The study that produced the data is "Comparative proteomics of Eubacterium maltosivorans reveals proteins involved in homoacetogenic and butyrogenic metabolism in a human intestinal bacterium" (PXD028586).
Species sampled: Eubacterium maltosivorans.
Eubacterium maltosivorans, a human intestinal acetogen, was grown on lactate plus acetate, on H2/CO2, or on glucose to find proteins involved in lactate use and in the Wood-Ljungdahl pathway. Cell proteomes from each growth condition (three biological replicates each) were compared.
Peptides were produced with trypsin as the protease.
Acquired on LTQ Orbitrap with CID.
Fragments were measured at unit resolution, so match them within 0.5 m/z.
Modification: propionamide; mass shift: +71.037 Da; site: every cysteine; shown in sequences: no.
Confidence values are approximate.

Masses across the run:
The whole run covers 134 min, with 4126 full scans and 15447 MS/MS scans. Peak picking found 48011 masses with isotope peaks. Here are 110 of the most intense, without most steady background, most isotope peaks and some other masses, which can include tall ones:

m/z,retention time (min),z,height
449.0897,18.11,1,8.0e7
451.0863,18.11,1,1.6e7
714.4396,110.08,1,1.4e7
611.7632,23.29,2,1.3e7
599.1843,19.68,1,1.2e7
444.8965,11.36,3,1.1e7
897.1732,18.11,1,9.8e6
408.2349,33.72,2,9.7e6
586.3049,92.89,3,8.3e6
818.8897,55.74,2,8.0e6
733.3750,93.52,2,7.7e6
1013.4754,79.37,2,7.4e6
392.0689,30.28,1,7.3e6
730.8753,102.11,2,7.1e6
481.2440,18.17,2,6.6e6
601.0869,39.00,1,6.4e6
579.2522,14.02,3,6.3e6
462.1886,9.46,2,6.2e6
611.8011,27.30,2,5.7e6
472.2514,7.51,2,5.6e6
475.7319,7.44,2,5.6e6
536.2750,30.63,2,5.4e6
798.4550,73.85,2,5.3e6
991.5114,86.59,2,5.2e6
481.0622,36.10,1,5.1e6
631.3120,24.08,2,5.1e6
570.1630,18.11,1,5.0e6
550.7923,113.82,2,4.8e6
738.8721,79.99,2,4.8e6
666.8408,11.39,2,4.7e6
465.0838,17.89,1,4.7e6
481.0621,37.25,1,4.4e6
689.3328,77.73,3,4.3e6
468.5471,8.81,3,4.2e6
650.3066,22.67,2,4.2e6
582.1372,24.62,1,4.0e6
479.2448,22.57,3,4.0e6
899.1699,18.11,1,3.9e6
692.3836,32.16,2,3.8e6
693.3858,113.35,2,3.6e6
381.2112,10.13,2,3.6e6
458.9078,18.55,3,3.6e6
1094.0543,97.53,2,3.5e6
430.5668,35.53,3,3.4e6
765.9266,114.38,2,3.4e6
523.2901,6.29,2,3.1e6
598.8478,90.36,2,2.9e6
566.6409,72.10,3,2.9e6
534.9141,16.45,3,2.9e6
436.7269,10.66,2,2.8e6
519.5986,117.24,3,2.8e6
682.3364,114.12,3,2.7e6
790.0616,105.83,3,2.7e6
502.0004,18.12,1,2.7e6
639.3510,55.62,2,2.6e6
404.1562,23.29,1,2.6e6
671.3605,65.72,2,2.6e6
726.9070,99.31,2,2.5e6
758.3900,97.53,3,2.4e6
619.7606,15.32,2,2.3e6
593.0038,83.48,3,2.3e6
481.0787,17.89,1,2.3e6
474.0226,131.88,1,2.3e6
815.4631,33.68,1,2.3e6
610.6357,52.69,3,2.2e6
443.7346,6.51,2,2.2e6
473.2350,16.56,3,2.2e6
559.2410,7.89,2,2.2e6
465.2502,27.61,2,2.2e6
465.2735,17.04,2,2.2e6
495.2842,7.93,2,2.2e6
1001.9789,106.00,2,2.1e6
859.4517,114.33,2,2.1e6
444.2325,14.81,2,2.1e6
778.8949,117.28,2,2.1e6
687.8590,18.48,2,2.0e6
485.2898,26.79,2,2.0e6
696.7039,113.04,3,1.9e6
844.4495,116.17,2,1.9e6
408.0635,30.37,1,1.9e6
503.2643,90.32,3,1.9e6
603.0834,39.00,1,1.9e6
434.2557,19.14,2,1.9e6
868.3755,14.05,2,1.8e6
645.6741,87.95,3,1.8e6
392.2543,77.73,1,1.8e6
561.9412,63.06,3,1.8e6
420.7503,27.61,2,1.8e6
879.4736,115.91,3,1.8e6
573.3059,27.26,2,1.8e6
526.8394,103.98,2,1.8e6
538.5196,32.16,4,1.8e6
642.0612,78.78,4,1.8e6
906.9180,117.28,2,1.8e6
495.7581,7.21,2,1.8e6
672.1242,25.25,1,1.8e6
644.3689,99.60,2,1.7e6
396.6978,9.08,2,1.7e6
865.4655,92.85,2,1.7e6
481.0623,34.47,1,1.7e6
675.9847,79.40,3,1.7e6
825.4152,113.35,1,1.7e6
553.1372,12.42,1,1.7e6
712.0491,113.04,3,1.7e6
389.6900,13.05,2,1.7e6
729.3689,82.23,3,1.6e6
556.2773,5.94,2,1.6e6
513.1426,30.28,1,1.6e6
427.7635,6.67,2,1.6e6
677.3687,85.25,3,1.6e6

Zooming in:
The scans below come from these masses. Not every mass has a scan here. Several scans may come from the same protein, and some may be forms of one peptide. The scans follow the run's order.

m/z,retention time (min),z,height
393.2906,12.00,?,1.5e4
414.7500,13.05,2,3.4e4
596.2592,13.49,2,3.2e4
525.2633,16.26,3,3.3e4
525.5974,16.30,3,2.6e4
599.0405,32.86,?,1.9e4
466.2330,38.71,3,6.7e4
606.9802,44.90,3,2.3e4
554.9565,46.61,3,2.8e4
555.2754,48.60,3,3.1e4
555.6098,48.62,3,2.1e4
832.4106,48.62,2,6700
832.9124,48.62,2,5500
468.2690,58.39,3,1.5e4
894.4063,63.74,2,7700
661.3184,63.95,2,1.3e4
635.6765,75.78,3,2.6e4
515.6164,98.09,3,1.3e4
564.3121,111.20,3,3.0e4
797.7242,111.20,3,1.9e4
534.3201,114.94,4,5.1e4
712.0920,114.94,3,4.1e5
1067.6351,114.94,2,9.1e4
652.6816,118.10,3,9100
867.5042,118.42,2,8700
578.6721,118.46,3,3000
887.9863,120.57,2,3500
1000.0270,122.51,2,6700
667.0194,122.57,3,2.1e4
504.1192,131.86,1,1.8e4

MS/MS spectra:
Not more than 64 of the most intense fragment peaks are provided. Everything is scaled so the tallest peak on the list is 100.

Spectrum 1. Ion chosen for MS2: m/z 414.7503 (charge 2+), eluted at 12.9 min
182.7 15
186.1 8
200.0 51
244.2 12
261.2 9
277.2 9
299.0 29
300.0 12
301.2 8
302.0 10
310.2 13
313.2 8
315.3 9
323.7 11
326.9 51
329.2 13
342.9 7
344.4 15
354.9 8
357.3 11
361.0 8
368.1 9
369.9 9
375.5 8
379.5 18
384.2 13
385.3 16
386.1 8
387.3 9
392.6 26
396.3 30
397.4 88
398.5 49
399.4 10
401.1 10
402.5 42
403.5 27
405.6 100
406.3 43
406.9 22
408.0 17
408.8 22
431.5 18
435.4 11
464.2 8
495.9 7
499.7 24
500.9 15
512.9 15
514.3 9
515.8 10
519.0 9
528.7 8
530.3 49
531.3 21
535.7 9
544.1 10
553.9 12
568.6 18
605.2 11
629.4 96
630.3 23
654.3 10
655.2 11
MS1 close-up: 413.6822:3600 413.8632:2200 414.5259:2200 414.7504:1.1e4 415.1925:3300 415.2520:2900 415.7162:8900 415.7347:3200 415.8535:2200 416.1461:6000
Assignments:
261.2 → y2 +NK
530.3 → y5 +VGI
629.4 → y6 +V
200.0 → b2 +AQ
299.0 → b3 +V
405.6 → precursor-18^2
531.3 → y5+i
630.3 → y6+i
Possible peptides: {"AQVVGINK": "favoured"}
Protein: Serine--tRNA ligase (CPZ25_006540, A0A4P9C692), if the peptide is right

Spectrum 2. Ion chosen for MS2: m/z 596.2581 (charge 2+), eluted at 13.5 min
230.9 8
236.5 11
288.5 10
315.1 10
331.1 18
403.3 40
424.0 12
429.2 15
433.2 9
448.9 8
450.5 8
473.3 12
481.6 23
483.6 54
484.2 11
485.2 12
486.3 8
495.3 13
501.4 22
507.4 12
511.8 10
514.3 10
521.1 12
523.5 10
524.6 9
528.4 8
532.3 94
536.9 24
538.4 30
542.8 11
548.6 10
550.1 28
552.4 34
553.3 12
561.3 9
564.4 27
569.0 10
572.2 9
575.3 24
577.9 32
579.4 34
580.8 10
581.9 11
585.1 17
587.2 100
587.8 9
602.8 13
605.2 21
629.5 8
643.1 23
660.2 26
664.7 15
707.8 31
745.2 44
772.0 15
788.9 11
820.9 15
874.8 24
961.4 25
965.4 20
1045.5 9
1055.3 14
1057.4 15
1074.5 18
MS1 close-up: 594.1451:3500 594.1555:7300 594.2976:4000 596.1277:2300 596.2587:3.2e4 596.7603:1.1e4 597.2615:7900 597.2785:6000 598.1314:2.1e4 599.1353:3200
Assignments:
403.3 → y3 +VER
532.3 → y4 +E
745.2 → y6 +NV
961.4 → y8 +SE
561.3 → b5
660.2 → b6 +V
514.3 → y4-18
429.2 → b4-18
643.1 → b6-17
587.2 → precursor-18^2
Possible peptides: {"DDSENVEVER": "secure"}
Protein: Serine--tRNA ligase (CPZ25_006540, A0A4P9C692)

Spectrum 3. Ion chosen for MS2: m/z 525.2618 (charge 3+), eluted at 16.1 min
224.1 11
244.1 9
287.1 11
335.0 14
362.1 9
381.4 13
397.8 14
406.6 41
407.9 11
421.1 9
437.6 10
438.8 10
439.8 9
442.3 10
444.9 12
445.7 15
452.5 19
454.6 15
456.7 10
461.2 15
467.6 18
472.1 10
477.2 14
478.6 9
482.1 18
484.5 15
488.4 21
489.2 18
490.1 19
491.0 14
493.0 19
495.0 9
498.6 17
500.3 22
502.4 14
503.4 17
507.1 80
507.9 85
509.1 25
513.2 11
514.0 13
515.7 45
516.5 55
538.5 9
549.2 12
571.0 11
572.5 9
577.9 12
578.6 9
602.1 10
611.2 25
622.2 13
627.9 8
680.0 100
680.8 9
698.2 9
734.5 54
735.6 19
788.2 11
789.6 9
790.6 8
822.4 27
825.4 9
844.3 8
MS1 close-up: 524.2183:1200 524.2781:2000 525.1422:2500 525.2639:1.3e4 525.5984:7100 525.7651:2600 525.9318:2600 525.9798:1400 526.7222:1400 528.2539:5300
Assignments:
500.3 → y4
734.5 → y6 +YA
490.1 → y8^2 +PF
680.0 → y11^2 +HEN
482.1 → b4
502.4 → b8^2
735.6 → y6+i
Possible peptides: {"SQHENPFYAPQKK": "favoured"}
Protein: NADH-quinone oxidoreductase subunit NuoF (CPZ25_002045, A0A4P9C6C5), if the peptide is right

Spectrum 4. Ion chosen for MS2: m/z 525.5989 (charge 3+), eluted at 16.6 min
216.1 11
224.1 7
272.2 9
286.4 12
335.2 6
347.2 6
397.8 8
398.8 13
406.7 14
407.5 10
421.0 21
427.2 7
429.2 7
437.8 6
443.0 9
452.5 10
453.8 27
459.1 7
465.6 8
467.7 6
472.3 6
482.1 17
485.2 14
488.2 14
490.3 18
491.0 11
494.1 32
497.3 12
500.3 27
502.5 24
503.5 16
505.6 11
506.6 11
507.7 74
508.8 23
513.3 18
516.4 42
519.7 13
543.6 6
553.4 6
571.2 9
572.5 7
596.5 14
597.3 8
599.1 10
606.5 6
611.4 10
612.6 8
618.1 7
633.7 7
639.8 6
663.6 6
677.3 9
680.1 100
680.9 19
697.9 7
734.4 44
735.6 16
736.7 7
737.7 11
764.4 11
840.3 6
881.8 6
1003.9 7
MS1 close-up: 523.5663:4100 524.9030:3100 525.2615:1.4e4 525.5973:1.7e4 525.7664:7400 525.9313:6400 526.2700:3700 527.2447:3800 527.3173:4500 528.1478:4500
Assignments:
500.3 → y4
571.2 → y5 +A
286.4 → y5^2
734.4 → y6 +Y
611.4 → y10^2
680.1 → y11^2 +H
453.8 → y11^3
216.1 → b2 +SQ
482.1 → b4 +HE
347.2 → b6^2 +NP
840.3 → b7 +F
421.0 → b7^2
502.5 → b8^2 +Y
553.4 → y5-18
335.2 → b3-18
735.6 → y6+i
Possible peptides: {"SQHENPFYAPQKK picked at isotope +1": "secure"}
Protein: NADH-quinone oxidoreductase subunit NuoF (CPZ25_002045, A0A4P9C6C5)

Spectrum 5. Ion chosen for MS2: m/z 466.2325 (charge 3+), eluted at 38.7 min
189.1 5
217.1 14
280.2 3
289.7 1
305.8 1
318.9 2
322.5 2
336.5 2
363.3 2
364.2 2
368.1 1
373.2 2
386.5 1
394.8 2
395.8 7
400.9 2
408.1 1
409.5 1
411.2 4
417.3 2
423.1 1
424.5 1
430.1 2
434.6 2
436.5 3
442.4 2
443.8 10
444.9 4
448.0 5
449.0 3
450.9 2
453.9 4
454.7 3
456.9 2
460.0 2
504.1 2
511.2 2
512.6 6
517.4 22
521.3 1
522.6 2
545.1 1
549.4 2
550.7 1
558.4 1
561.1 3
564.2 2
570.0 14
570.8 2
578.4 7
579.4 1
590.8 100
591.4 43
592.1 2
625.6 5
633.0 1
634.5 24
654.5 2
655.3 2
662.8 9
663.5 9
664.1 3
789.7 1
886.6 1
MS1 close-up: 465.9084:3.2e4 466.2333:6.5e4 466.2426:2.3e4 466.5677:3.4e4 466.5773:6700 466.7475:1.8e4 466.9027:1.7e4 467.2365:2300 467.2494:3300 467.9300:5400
Assignments:
280.2 → y5^2
443.8 → y8^2 +PTE
517.4 → y9^2 +F
590.8 → y10^2 +F
655.3 → y11^2 +E
217.1 → b2 +SE
189.1 → a2
Possible peptides: {"SEFFPTEAGQKR": "secure"}
Protein: ATP-dependent 6-phosphofructokinase (pfkA, A0A4P9C8Y5)

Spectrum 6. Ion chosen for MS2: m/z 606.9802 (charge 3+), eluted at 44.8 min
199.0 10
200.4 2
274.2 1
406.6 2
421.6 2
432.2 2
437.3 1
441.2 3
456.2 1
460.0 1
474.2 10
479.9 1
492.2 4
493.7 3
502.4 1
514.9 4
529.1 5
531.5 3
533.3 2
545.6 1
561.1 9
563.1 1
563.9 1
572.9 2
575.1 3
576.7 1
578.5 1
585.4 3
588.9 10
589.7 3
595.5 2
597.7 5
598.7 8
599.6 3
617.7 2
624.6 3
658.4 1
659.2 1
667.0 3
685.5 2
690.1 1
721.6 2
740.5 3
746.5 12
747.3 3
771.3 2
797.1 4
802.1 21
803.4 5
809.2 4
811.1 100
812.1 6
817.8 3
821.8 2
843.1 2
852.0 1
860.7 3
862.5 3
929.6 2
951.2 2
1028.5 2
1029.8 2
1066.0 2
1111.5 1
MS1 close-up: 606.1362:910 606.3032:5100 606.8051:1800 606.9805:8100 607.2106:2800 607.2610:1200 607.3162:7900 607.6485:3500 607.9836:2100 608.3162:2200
Assignments: none made
Possible peptides: no confident match

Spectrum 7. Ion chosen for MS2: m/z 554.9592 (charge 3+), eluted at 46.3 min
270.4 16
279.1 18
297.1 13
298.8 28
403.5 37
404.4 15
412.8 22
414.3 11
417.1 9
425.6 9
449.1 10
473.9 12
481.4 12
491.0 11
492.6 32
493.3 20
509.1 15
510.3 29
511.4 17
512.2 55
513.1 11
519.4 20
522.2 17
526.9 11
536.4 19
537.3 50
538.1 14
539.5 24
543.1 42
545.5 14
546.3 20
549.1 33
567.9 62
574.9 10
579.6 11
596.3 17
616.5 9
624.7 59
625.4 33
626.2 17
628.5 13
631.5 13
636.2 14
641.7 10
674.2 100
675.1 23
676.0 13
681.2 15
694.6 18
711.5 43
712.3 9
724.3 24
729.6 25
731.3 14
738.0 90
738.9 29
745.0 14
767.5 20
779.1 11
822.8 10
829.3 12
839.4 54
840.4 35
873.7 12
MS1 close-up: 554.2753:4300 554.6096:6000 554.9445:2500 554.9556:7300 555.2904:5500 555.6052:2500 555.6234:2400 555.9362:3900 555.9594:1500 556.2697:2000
Assignments:
539.5 → y4
596.3 → y5 +G
711.5 → y6 +D
412.8 → y7^2 +L
767.5 → y13^2
512.2 → b4
625.4 → b5 +L
724.3 → b6 +V
839.4 → b7 +D
631.5 → b11^2
745.0 → b13^2 +QV
549.1 → precursor-18^3
513.1 → b4+i
626.2 → b5+i
840.4 → b7+i
Possible peptides: {"ERPELVDLDGHQVR": "secure"}
Protein: ABC transporter ATP-binding protein (CPZ25_008135, A0A4P9C720)

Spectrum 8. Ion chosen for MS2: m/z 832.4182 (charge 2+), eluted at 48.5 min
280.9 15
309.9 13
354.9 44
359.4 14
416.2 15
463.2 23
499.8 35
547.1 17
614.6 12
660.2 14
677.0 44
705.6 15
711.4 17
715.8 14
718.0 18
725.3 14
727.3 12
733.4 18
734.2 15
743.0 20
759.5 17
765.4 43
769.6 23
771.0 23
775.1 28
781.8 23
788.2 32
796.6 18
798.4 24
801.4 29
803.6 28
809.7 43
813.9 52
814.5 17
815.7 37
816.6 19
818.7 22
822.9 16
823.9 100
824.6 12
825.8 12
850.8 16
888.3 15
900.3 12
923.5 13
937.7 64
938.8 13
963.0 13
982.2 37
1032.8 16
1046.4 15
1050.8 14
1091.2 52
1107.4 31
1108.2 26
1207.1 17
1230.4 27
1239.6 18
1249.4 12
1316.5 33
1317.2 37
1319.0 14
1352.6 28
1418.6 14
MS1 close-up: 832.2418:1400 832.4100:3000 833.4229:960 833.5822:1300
Assignments:
463.2 → y4
765.4 → y6 +CK
937.7 → y8 +GD
1107.4 → y10 +GL
1352.6 → y12 +NM
677.0 → y12^2
733.4 → y13^2 +I
727.3 → b7
1316.5 → b12
759.5 → b14^2 +NS
938.8 → y8+i
1108.2 → y10+i
Possible peptides: {"VVINMGLGDCKDNSK": "probable"}
Protein: Large ribosomal subunit protein uL5 (rplE, A0A4P9C8B4)

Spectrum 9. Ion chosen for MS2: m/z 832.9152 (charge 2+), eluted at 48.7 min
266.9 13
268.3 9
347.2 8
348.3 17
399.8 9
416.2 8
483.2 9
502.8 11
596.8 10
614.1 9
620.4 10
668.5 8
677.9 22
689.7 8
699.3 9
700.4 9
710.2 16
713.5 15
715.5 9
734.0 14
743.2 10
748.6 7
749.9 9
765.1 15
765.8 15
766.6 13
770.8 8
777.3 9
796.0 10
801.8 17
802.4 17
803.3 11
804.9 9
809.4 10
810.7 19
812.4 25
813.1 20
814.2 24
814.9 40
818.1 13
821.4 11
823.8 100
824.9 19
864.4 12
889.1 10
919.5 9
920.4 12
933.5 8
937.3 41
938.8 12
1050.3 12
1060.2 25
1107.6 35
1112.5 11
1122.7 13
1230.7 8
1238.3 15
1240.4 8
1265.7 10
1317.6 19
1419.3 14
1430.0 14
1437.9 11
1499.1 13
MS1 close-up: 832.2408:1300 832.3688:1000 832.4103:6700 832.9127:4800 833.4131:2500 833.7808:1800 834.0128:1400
Assignments:
348.3 → y3 +NSK
765.1 → y6 +CKD
937.3 → y8 +GD
1050.3 → y9 +L
1107.6 → y10 +G
1238.3 → y11 +M
614.1 → b6
748.6 → y6-17
823.8 → precursor-18^2
Possible peptides: {"VVINMGLGDCKDNSK picked at isotope +1": "favoured", "VVIN(deam)MGLGDCKDNSK": "outside chance"}
Either deamidation, or the instrument picked a heavier isotope.
Protein: Large ribosomal subunit protein uL5 (rplE, A0A4P9C8B4)

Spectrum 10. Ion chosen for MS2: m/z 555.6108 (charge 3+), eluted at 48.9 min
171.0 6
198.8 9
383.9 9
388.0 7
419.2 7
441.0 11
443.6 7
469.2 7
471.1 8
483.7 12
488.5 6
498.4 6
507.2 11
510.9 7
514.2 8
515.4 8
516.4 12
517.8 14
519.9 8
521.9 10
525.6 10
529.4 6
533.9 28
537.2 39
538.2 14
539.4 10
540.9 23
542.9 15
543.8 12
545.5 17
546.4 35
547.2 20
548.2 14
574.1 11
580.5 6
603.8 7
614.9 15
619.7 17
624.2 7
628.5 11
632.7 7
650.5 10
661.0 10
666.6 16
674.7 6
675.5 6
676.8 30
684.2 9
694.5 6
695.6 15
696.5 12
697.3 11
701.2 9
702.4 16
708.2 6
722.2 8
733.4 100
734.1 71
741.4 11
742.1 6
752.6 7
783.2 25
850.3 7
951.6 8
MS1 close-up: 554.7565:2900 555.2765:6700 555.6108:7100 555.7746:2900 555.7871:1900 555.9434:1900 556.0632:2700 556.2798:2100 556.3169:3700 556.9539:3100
Assignments:
441.0 → y7^2
469.2 → y8^2 +G
525.6 → y9^2 +L
619.7 → y11^2 +MG
676.8 → y12^2 +N
733.4 → y13^2 +I
783.2 → y14^2 +V
537.2 → b10^2
Possible peptides: {"VVINMGLGDCKDNSK picked at isotope +1": "secure"}
Protein: Large ribosomal subunit protein uL5 (rplE, A0A4P9C8B4)

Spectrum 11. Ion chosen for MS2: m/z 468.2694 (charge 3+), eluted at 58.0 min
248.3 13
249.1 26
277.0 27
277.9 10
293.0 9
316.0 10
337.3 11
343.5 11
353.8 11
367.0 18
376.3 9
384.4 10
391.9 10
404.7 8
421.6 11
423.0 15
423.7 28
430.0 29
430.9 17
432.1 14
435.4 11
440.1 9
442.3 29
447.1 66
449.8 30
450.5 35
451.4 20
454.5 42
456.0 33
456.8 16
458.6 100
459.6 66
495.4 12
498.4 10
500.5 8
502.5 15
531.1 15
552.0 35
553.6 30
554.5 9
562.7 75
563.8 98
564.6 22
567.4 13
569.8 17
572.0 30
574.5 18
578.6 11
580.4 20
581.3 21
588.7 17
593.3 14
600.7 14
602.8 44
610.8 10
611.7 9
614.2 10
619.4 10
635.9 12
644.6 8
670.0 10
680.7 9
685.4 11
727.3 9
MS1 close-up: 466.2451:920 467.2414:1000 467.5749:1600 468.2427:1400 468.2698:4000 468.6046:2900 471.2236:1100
Assignments:
685.4 → y6
343.5 → y6^2
442.3 → y8^2 +VV
563.8 → y10^2 +NE
619.4 → b5
500.5 → b9^2
249.1 → a2
Possible peptides: {"YLNEVVPALKEK": "probable"}
Protein: Large ribosomal subunit protein uL5 (rplE, A0A4P9C8B4)

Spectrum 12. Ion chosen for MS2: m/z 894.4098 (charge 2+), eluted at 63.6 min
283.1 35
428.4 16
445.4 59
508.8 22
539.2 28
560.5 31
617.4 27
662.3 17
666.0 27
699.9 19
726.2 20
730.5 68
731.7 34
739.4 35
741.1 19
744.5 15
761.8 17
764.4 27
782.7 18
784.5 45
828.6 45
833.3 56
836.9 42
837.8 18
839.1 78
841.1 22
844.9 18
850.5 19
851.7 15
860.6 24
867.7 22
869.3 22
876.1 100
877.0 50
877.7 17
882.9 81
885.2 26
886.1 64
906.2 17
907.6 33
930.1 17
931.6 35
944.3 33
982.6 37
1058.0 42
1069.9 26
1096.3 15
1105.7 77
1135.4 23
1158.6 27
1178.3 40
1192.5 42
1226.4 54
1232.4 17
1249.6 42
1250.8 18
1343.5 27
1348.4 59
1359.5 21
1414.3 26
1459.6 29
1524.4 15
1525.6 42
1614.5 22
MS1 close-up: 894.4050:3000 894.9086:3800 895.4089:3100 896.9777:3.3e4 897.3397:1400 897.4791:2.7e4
Assignments:
445.4 → y4
560.5 → y5 +D
617.4 → y6 +G
730.5 → y7 +L
931.6 → y9 +SN
1105.7 → y10 +C
1192.5 → y11 +S
1249.6 → y12 +G
1348.4 → y13 +V
739.4 → y14^2 +E
539.2 → b4
944.3 → b8
1343.5 → b12
428.4 → y4-17
666.0 → y13-18^2
1459.6 → y14-18
283.1 → a2
885.2 → precursor-18^2
1250.8 → y12+i
Possible peptides: {"YFEVGSCSNLGDAQAR": "secure"}
Protein: Serine--tRNA ligase (CPZ25_006540, A0A4P9C692)

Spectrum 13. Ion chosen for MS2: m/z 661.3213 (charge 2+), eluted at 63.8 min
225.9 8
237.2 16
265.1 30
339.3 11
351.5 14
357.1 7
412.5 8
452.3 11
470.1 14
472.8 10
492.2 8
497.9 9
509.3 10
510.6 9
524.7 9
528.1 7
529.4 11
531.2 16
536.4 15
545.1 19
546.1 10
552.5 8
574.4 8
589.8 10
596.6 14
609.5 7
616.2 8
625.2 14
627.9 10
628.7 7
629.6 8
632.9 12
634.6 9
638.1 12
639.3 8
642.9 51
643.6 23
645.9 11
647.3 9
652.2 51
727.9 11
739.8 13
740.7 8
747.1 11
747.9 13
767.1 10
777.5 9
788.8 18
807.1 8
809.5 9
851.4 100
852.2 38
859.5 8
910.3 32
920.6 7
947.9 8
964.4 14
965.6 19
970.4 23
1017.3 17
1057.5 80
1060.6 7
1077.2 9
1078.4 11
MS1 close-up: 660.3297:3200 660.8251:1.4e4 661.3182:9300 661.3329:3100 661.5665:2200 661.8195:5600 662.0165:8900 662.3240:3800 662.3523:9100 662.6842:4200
Assignments:
531.2 → y5
910.3 → y8 +YTD
1057.5 → y9 +F
529.4 → y9^2
265.1 → b2 +TY
920.6 → b7
237.2 → a2
652.2 → precursor-18^2
Possible peptides: {"TYFYTDEGVVK": "favoured", "ENLLGEEGQGFK picked at isotope +1": "outside chance"}
The evidence is split between these peptides.
Protein: ABC transporter ATP-binding protein (CPZ25_008135, A0A4P9C720), if the peptide is right

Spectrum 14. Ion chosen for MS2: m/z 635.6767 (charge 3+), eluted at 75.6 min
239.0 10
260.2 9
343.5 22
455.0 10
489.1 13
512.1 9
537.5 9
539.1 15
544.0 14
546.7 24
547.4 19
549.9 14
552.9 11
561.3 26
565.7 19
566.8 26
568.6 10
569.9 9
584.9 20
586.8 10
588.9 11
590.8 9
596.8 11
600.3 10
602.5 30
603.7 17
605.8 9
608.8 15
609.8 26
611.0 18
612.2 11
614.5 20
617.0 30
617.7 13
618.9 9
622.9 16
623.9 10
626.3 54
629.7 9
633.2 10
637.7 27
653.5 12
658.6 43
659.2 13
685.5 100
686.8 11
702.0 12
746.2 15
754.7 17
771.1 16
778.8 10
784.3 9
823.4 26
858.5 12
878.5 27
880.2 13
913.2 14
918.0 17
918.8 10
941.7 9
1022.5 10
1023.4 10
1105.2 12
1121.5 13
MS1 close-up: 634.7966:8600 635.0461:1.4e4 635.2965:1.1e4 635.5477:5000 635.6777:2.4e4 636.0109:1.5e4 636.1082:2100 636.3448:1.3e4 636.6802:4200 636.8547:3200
Assignments:
685.5 → y6
784.3 → y7 +V
702.0 → y12^2
823.4 → y14^2 +DK
260.2 → b2 +MQ
1022.5 → b8
512.1 → b8^2
1121.5 → b9 +V
561.3 → b9^2
611.0 → b10^2 +V
880.2 → b15^2
Possible peptides: {"MQDKYLNEVVPALKEK": "probable"}
Protein: Large ribosomal subunit protein uL5 (rplE, A0A4P9C8B4)

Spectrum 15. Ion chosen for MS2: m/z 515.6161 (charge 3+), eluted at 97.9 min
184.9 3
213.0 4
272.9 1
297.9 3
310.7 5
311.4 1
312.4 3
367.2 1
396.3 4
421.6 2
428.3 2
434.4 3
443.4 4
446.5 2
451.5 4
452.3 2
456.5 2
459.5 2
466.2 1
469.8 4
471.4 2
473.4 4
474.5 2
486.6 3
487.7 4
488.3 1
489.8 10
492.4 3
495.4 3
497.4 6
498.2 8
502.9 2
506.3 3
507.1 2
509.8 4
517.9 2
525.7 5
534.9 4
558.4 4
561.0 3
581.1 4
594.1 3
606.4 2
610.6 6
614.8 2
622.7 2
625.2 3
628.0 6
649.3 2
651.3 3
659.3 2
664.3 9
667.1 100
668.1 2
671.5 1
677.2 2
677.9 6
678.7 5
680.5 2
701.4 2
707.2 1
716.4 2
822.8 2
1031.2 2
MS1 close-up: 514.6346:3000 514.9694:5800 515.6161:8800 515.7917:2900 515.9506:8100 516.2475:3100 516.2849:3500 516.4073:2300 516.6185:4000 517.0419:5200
Assignments:
667.1 → y11^2
716.4 → y12^2 +V
213.0 → b2 +LV
434.4 → b8^2
489.8 → b9-18^2
Possible peptides: {"LVLVDEVVEMDRK": "secure"}
Protein: Serine--tRNA ligase (CPZ25_006540, A0A4P9C692)

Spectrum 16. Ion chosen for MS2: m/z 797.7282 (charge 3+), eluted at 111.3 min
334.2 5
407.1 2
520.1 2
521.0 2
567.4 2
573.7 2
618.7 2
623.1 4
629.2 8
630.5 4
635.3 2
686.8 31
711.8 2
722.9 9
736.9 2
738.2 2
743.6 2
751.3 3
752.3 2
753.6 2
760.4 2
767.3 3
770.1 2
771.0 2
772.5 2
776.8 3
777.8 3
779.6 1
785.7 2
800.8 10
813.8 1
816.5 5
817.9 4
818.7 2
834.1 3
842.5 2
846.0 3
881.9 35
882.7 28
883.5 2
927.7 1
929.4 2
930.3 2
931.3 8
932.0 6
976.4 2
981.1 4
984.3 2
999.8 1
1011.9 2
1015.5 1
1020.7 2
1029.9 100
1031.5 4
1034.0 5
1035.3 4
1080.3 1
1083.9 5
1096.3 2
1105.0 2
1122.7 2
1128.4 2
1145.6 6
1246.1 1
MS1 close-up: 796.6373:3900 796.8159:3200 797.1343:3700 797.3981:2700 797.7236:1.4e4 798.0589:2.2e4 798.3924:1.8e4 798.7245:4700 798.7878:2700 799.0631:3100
Assignments:
635.3 → y5
1145.6 → y9
623.1 → y10^2 +V
881.9 → y14^2
981.1 → y16^2 +VV
1029.9 → y17^2 +P
686.8 → y17^3
334.2 → b3 +FGE
629.2 → b6 +PVV
1031.5 → y8-17
Possible peptides: {"FGEPVVPEYEVPYHIDIMEK": "secure"}
Protein: Serine--tRNA ligase (CPZ25_006540, A0A4P9C692)

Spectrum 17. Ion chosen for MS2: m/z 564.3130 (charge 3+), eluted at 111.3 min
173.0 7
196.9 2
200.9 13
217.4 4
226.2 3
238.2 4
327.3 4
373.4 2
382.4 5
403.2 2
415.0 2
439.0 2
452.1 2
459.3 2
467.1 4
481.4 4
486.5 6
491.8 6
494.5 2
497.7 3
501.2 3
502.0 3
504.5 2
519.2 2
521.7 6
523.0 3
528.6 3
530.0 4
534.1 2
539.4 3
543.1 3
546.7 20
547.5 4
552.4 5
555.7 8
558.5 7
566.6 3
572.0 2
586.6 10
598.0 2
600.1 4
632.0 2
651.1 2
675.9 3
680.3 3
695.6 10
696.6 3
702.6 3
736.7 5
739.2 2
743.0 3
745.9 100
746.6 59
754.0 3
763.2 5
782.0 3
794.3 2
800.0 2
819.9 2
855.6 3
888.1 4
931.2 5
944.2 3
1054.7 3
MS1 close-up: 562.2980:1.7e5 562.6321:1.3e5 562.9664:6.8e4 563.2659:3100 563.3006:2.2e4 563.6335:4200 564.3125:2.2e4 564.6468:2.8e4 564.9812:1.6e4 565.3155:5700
Assignments:
586.6 → y11^2
695.6 → y13^2 +SM
745.9 → y14^2 +T
200.9 → b2 +SI
546.7 → b10^2
173.0 → a2
Possible peptides: {"SITSMSIMQLIGKPGK": "probable"}
Protein: ABC transporter ATP-binding protein (CPZ25_008135, A0A4P9C720)

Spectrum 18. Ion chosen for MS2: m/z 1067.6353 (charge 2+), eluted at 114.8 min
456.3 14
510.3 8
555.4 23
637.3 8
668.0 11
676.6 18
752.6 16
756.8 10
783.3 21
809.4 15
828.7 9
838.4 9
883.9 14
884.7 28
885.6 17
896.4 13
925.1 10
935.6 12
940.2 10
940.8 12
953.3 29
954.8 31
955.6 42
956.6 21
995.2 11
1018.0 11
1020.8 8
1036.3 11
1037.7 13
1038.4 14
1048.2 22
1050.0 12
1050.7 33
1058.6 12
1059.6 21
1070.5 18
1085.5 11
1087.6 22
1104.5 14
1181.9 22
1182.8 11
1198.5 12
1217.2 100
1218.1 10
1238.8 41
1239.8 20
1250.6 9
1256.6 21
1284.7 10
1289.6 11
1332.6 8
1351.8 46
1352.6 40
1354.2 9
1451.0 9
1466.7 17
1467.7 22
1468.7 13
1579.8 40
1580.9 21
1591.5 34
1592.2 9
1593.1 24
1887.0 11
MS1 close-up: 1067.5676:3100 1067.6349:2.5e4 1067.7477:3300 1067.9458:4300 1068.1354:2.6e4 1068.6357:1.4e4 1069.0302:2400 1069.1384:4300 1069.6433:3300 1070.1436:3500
Assignments:
884.7 → y8
955.6 → y9 +A
1181.9 → y11 +II
1238.8 → y12 +G
1351.8 → y13 +L
676.6 → y13^2
1466.7 → y14 +D
1579.8 → y15 +I
456.3 → b5
555.4 → b6 +V
783.3 → b8 +ID
896.4 → b9 +L
1250.6 → b13
1887.0 → b19
809.4 → y7-18
935.6 → b10-18
1289.6 → b14-18
1058.6 → precursor-18^2
885.6 → y8+i
956.6 → y9+i
1182.8 → y11+i
1239.8 → y12+i
1352.6 → y13+i
1580.9 → y15+i
Possible peptides: {"ALEAAVIDLGIIAGQRPVVTK": "secure"}
Protein: Large ribosomal subunit protein uL5 (rplE, A0A4P9C8B4)

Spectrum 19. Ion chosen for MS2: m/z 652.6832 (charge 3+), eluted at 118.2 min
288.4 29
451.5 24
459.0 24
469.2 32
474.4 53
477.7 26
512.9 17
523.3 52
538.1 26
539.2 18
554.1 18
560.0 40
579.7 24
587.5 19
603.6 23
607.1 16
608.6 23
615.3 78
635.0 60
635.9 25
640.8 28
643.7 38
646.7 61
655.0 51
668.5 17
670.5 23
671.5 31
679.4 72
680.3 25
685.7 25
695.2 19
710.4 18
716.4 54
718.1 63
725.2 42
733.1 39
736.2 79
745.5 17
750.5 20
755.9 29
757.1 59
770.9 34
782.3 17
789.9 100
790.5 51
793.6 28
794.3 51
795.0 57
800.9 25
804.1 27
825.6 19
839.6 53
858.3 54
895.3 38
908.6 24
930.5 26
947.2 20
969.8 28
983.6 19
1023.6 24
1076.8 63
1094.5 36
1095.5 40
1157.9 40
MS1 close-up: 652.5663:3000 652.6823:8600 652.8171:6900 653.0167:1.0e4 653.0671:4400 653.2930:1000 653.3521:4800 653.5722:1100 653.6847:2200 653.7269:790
Assignments:
288.4 → y2 +IR
474.4 → y4 +GE
603.6 → y5 +E
716.4 → y6 +L
523.3 → y9^2 +EAK
1157.9 → y10 +L
579.7 → y10^2
615.3 → y11^2 +A
679.4 → y12^2 +E
736.2 → y13^2 +L
793.6 → y14^2 +D
858.3 → y15^2 +E
710.4 → b6-18
1023.6 → b9-18
668.5 → b12-18^2
Possible peptides: {"QLEDLEALEAKLEGEIR": "secure"}
Protein: Serine--tRNA ligase (CPZ25_006540, A0A4P9C692)

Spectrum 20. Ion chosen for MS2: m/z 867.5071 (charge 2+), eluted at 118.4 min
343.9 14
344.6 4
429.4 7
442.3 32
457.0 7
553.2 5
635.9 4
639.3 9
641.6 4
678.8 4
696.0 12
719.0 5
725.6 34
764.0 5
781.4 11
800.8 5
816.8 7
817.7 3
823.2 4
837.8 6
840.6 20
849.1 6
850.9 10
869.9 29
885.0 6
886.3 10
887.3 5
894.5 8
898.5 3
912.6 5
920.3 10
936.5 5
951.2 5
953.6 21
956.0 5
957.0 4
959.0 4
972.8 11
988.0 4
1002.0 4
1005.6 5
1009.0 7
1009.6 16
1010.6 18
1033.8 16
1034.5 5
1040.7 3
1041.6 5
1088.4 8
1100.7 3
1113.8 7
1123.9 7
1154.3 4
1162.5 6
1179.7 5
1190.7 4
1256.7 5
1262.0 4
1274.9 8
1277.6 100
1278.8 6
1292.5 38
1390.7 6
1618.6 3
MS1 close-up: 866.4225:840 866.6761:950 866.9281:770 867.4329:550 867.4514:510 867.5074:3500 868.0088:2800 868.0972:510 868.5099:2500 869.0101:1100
Assignments:
442.3 → y4
725.6 → y7 +PSV
840.6 → y8 +D
953.6 → y9 +I
1277.6 → y12 +PNI
639.3 → y12^2
1390.7 → y13 +I
696.0 → y13^2
343.9 → b3 +MLV
781.4 → b7
894.5 → b8 +I
1009.6 → b9 +D
1292.5 → b12 +PSV
936.5 → y9-17
1162.5 → y11-18
1088.4 → b10-18
1274.9 → b12-18
429.4 → a4
1278.8 → y12+i
Possible peptides: {"MLVIPNIIDPSVPIGR": "probable"}
Protein: Serine--tRNA ligase (CPZ25_006540, A0A4P9C692)

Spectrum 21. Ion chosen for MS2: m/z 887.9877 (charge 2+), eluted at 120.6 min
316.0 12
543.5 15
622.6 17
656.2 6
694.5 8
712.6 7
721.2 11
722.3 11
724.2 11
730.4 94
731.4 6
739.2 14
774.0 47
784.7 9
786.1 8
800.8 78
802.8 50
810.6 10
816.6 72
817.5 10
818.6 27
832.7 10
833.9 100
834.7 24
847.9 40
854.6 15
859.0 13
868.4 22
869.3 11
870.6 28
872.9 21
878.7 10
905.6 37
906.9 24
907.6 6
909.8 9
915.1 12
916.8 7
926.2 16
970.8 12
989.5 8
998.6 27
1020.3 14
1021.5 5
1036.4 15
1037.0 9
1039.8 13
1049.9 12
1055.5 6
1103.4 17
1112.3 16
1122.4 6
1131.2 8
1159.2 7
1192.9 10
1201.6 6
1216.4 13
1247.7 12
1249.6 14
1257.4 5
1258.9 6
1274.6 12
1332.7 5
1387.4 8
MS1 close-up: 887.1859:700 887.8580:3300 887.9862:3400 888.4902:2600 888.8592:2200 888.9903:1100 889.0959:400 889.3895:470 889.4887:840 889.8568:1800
Assignments:
1036.4 → y9
1249.6 → y11 +NV
730.4 → y13^2 +PL
774.0 → y14^2 +S
316.0 → b3 +DIS
739.2 → b7
989.5 → b9 +YS
1274.6 → b12 +VAD
1387.4 → b13 +I
721.2 → b7-18
722.3 → b7-17
1257.4 → b12-17
878.7 → precursor-18^2
Possible peptides: {"DISPLNVYSVADILQK": "secure"}
Protein: ATP-dependent 6-phosphofructokinase (pfkA, A0A4P9C8Y5)

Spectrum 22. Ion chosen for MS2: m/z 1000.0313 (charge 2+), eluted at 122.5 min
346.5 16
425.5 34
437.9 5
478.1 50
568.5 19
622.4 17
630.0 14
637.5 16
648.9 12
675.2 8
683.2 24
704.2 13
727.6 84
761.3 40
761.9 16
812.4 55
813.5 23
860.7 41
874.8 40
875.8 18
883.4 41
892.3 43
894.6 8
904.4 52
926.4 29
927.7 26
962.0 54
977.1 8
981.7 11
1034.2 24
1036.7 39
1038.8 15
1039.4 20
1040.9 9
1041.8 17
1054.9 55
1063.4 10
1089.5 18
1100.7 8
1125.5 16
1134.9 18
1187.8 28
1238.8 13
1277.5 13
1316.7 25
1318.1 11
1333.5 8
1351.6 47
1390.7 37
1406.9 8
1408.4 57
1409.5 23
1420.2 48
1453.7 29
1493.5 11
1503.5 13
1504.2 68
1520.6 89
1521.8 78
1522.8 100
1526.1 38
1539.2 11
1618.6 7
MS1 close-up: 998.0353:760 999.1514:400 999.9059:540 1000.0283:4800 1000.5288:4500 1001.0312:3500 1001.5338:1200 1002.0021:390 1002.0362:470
Assignments:
478.1 → y4
761.3 → y7 +LGL
1187.8 → y11
1316.7 → y12 +E
1453.7 → y13 +H
727.6 → y13^2
892.3 → y16^2 +EEA
683.2 → b6
812.4 → b7 +E
1125.5 → b10 +LLS
1238.8 → b11 +L
1351.6 → b12 +L
1618.6 → b15 +GLP
1390.7 → b13-18
813.5 → b7+i
Possible peptides: {"TDEEAHELLSLLGLPYAK": "secure"}
Protein: Large ribosomal subunit protein uL5 (rplE, A0A4P9C8B4)

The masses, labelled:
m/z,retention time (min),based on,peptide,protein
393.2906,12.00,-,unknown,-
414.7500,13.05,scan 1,AQVVGINK (uncertain),"Serine--tRNA ligase (A0A4P9C692), if the peptide is right"
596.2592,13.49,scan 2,DDSENVEVER,Serine--tRNA ligase (A0A4P9C692)
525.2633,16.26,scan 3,SQHENPFYAPQKK (uncertain),"NADH-quinone oxidoreductase subunit NuoF (A0A4P9C6C5), if the peptide is right"
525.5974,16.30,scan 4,SQHENPFYAPQKK picked at isotope +1,NADH-quinone oxidoreductase subunit NuoF (A0A4P9C6C5)
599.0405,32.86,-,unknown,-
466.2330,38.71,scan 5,SEFFPTEAGQKR,pfkA
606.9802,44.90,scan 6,unknown,-
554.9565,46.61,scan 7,ERPELVDLDGHQVR,ABC transporter ATP-binding protein (A0A4P9C720)
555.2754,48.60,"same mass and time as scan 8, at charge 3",VVINMGLGDCKDNSK,rplE
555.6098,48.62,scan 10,VVINMGLGDCKDNSK picked at isotope +1,rplE
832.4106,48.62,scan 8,VVINMGLGDCKDNSK,rplE
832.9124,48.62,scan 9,VVINMGLGDCKDNSK picked at isotope +1 (uncertain),rplE
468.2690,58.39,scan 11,YLNEVVPALKEK,rplE
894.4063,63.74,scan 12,YFEVGSCSNLGDAQAR,Serine--tRNA ligase (A0A4P9C692)
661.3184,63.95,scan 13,TYFYTDEGVVK (uncertain),"ABC transporter ATP-binding protein (A0A4P9C720), if the peptide is right"
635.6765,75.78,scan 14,MQDKYLNEVVPALKEK,rplE
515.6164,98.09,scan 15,LVLVDEVVEMDRK,Serine--tRNA ligase (A0A4P9C692)
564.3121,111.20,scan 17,SITSMSIMQLIGKPGK,ABC transporter ATP-binding protein (A0A4P9C720)
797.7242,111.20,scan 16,FGEPVVPEYEVPYHIDIMEK,Serine--tRNA ligase (A0A4P9C692)
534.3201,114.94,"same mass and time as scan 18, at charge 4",ALEAAVIDLGIIAGQRPVVTK,rplE
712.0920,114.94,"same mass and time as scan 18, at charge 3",ALEAAVIDLGIIAGQRPVVTK,rplE
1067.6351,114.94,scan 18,ALEAAVIDLGIIAGQRPVVTK,rplE
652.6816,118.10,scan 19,QLEDLEALEAKLEGEIR,Serine--tRNA ligase (A0A4P9C692)
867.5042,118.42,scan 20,MLVIPNIIDPSVPIGR,Serine--tRNA ligase (A0A4P9C692)
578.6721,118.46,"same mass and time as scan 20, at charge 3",MLVIPNIIDPSVPIGR,Serine--tRNA ligase (A0A4P9C692)
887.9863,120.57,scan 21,DISPLNVYSVADILQK,pfkA
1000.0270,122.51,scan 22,TDEEAHELLSLLGLPYAK,rplE
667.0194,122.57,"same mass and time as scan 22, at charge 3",TDEEAHELLSLLGLPYAK,rplE
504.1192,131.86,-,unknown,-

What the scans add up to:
- Scans 2, 12, 15, 16, 19 and 20: 6 peptides of Serine--tRNA ligase (CPZ25_006540, A0A4P9C692). These scans cover residues 27-39, 86-102, 105-150 and 350-365 of its 426 residues. Scan 1 may belong here too.
- Scans 5 and 21: 2 peptides of ATP-dependent 6-phosphofructokinase (pfkA, A0A4P9C8Y5). These scans cover residues 47-62 and 72-83 of its 318 residues.
- Scans 7 and 17: 2 peptides of ABC transporter ATP-binding protein (CPZ25_008135, A0A4P9C720). These scans cover residues 47-62 and 300-313 of its 325 residues. Scan 13 may belong here too.
- Scans 8, 9, 10, 11, 14, 18 and 22: 5 peptides of Large ribosomal subunit protein uL5 (rplE, A0A4P9C8B4). These scans cover residues 4-19, 34-69 and 162-179 of its 179 residues.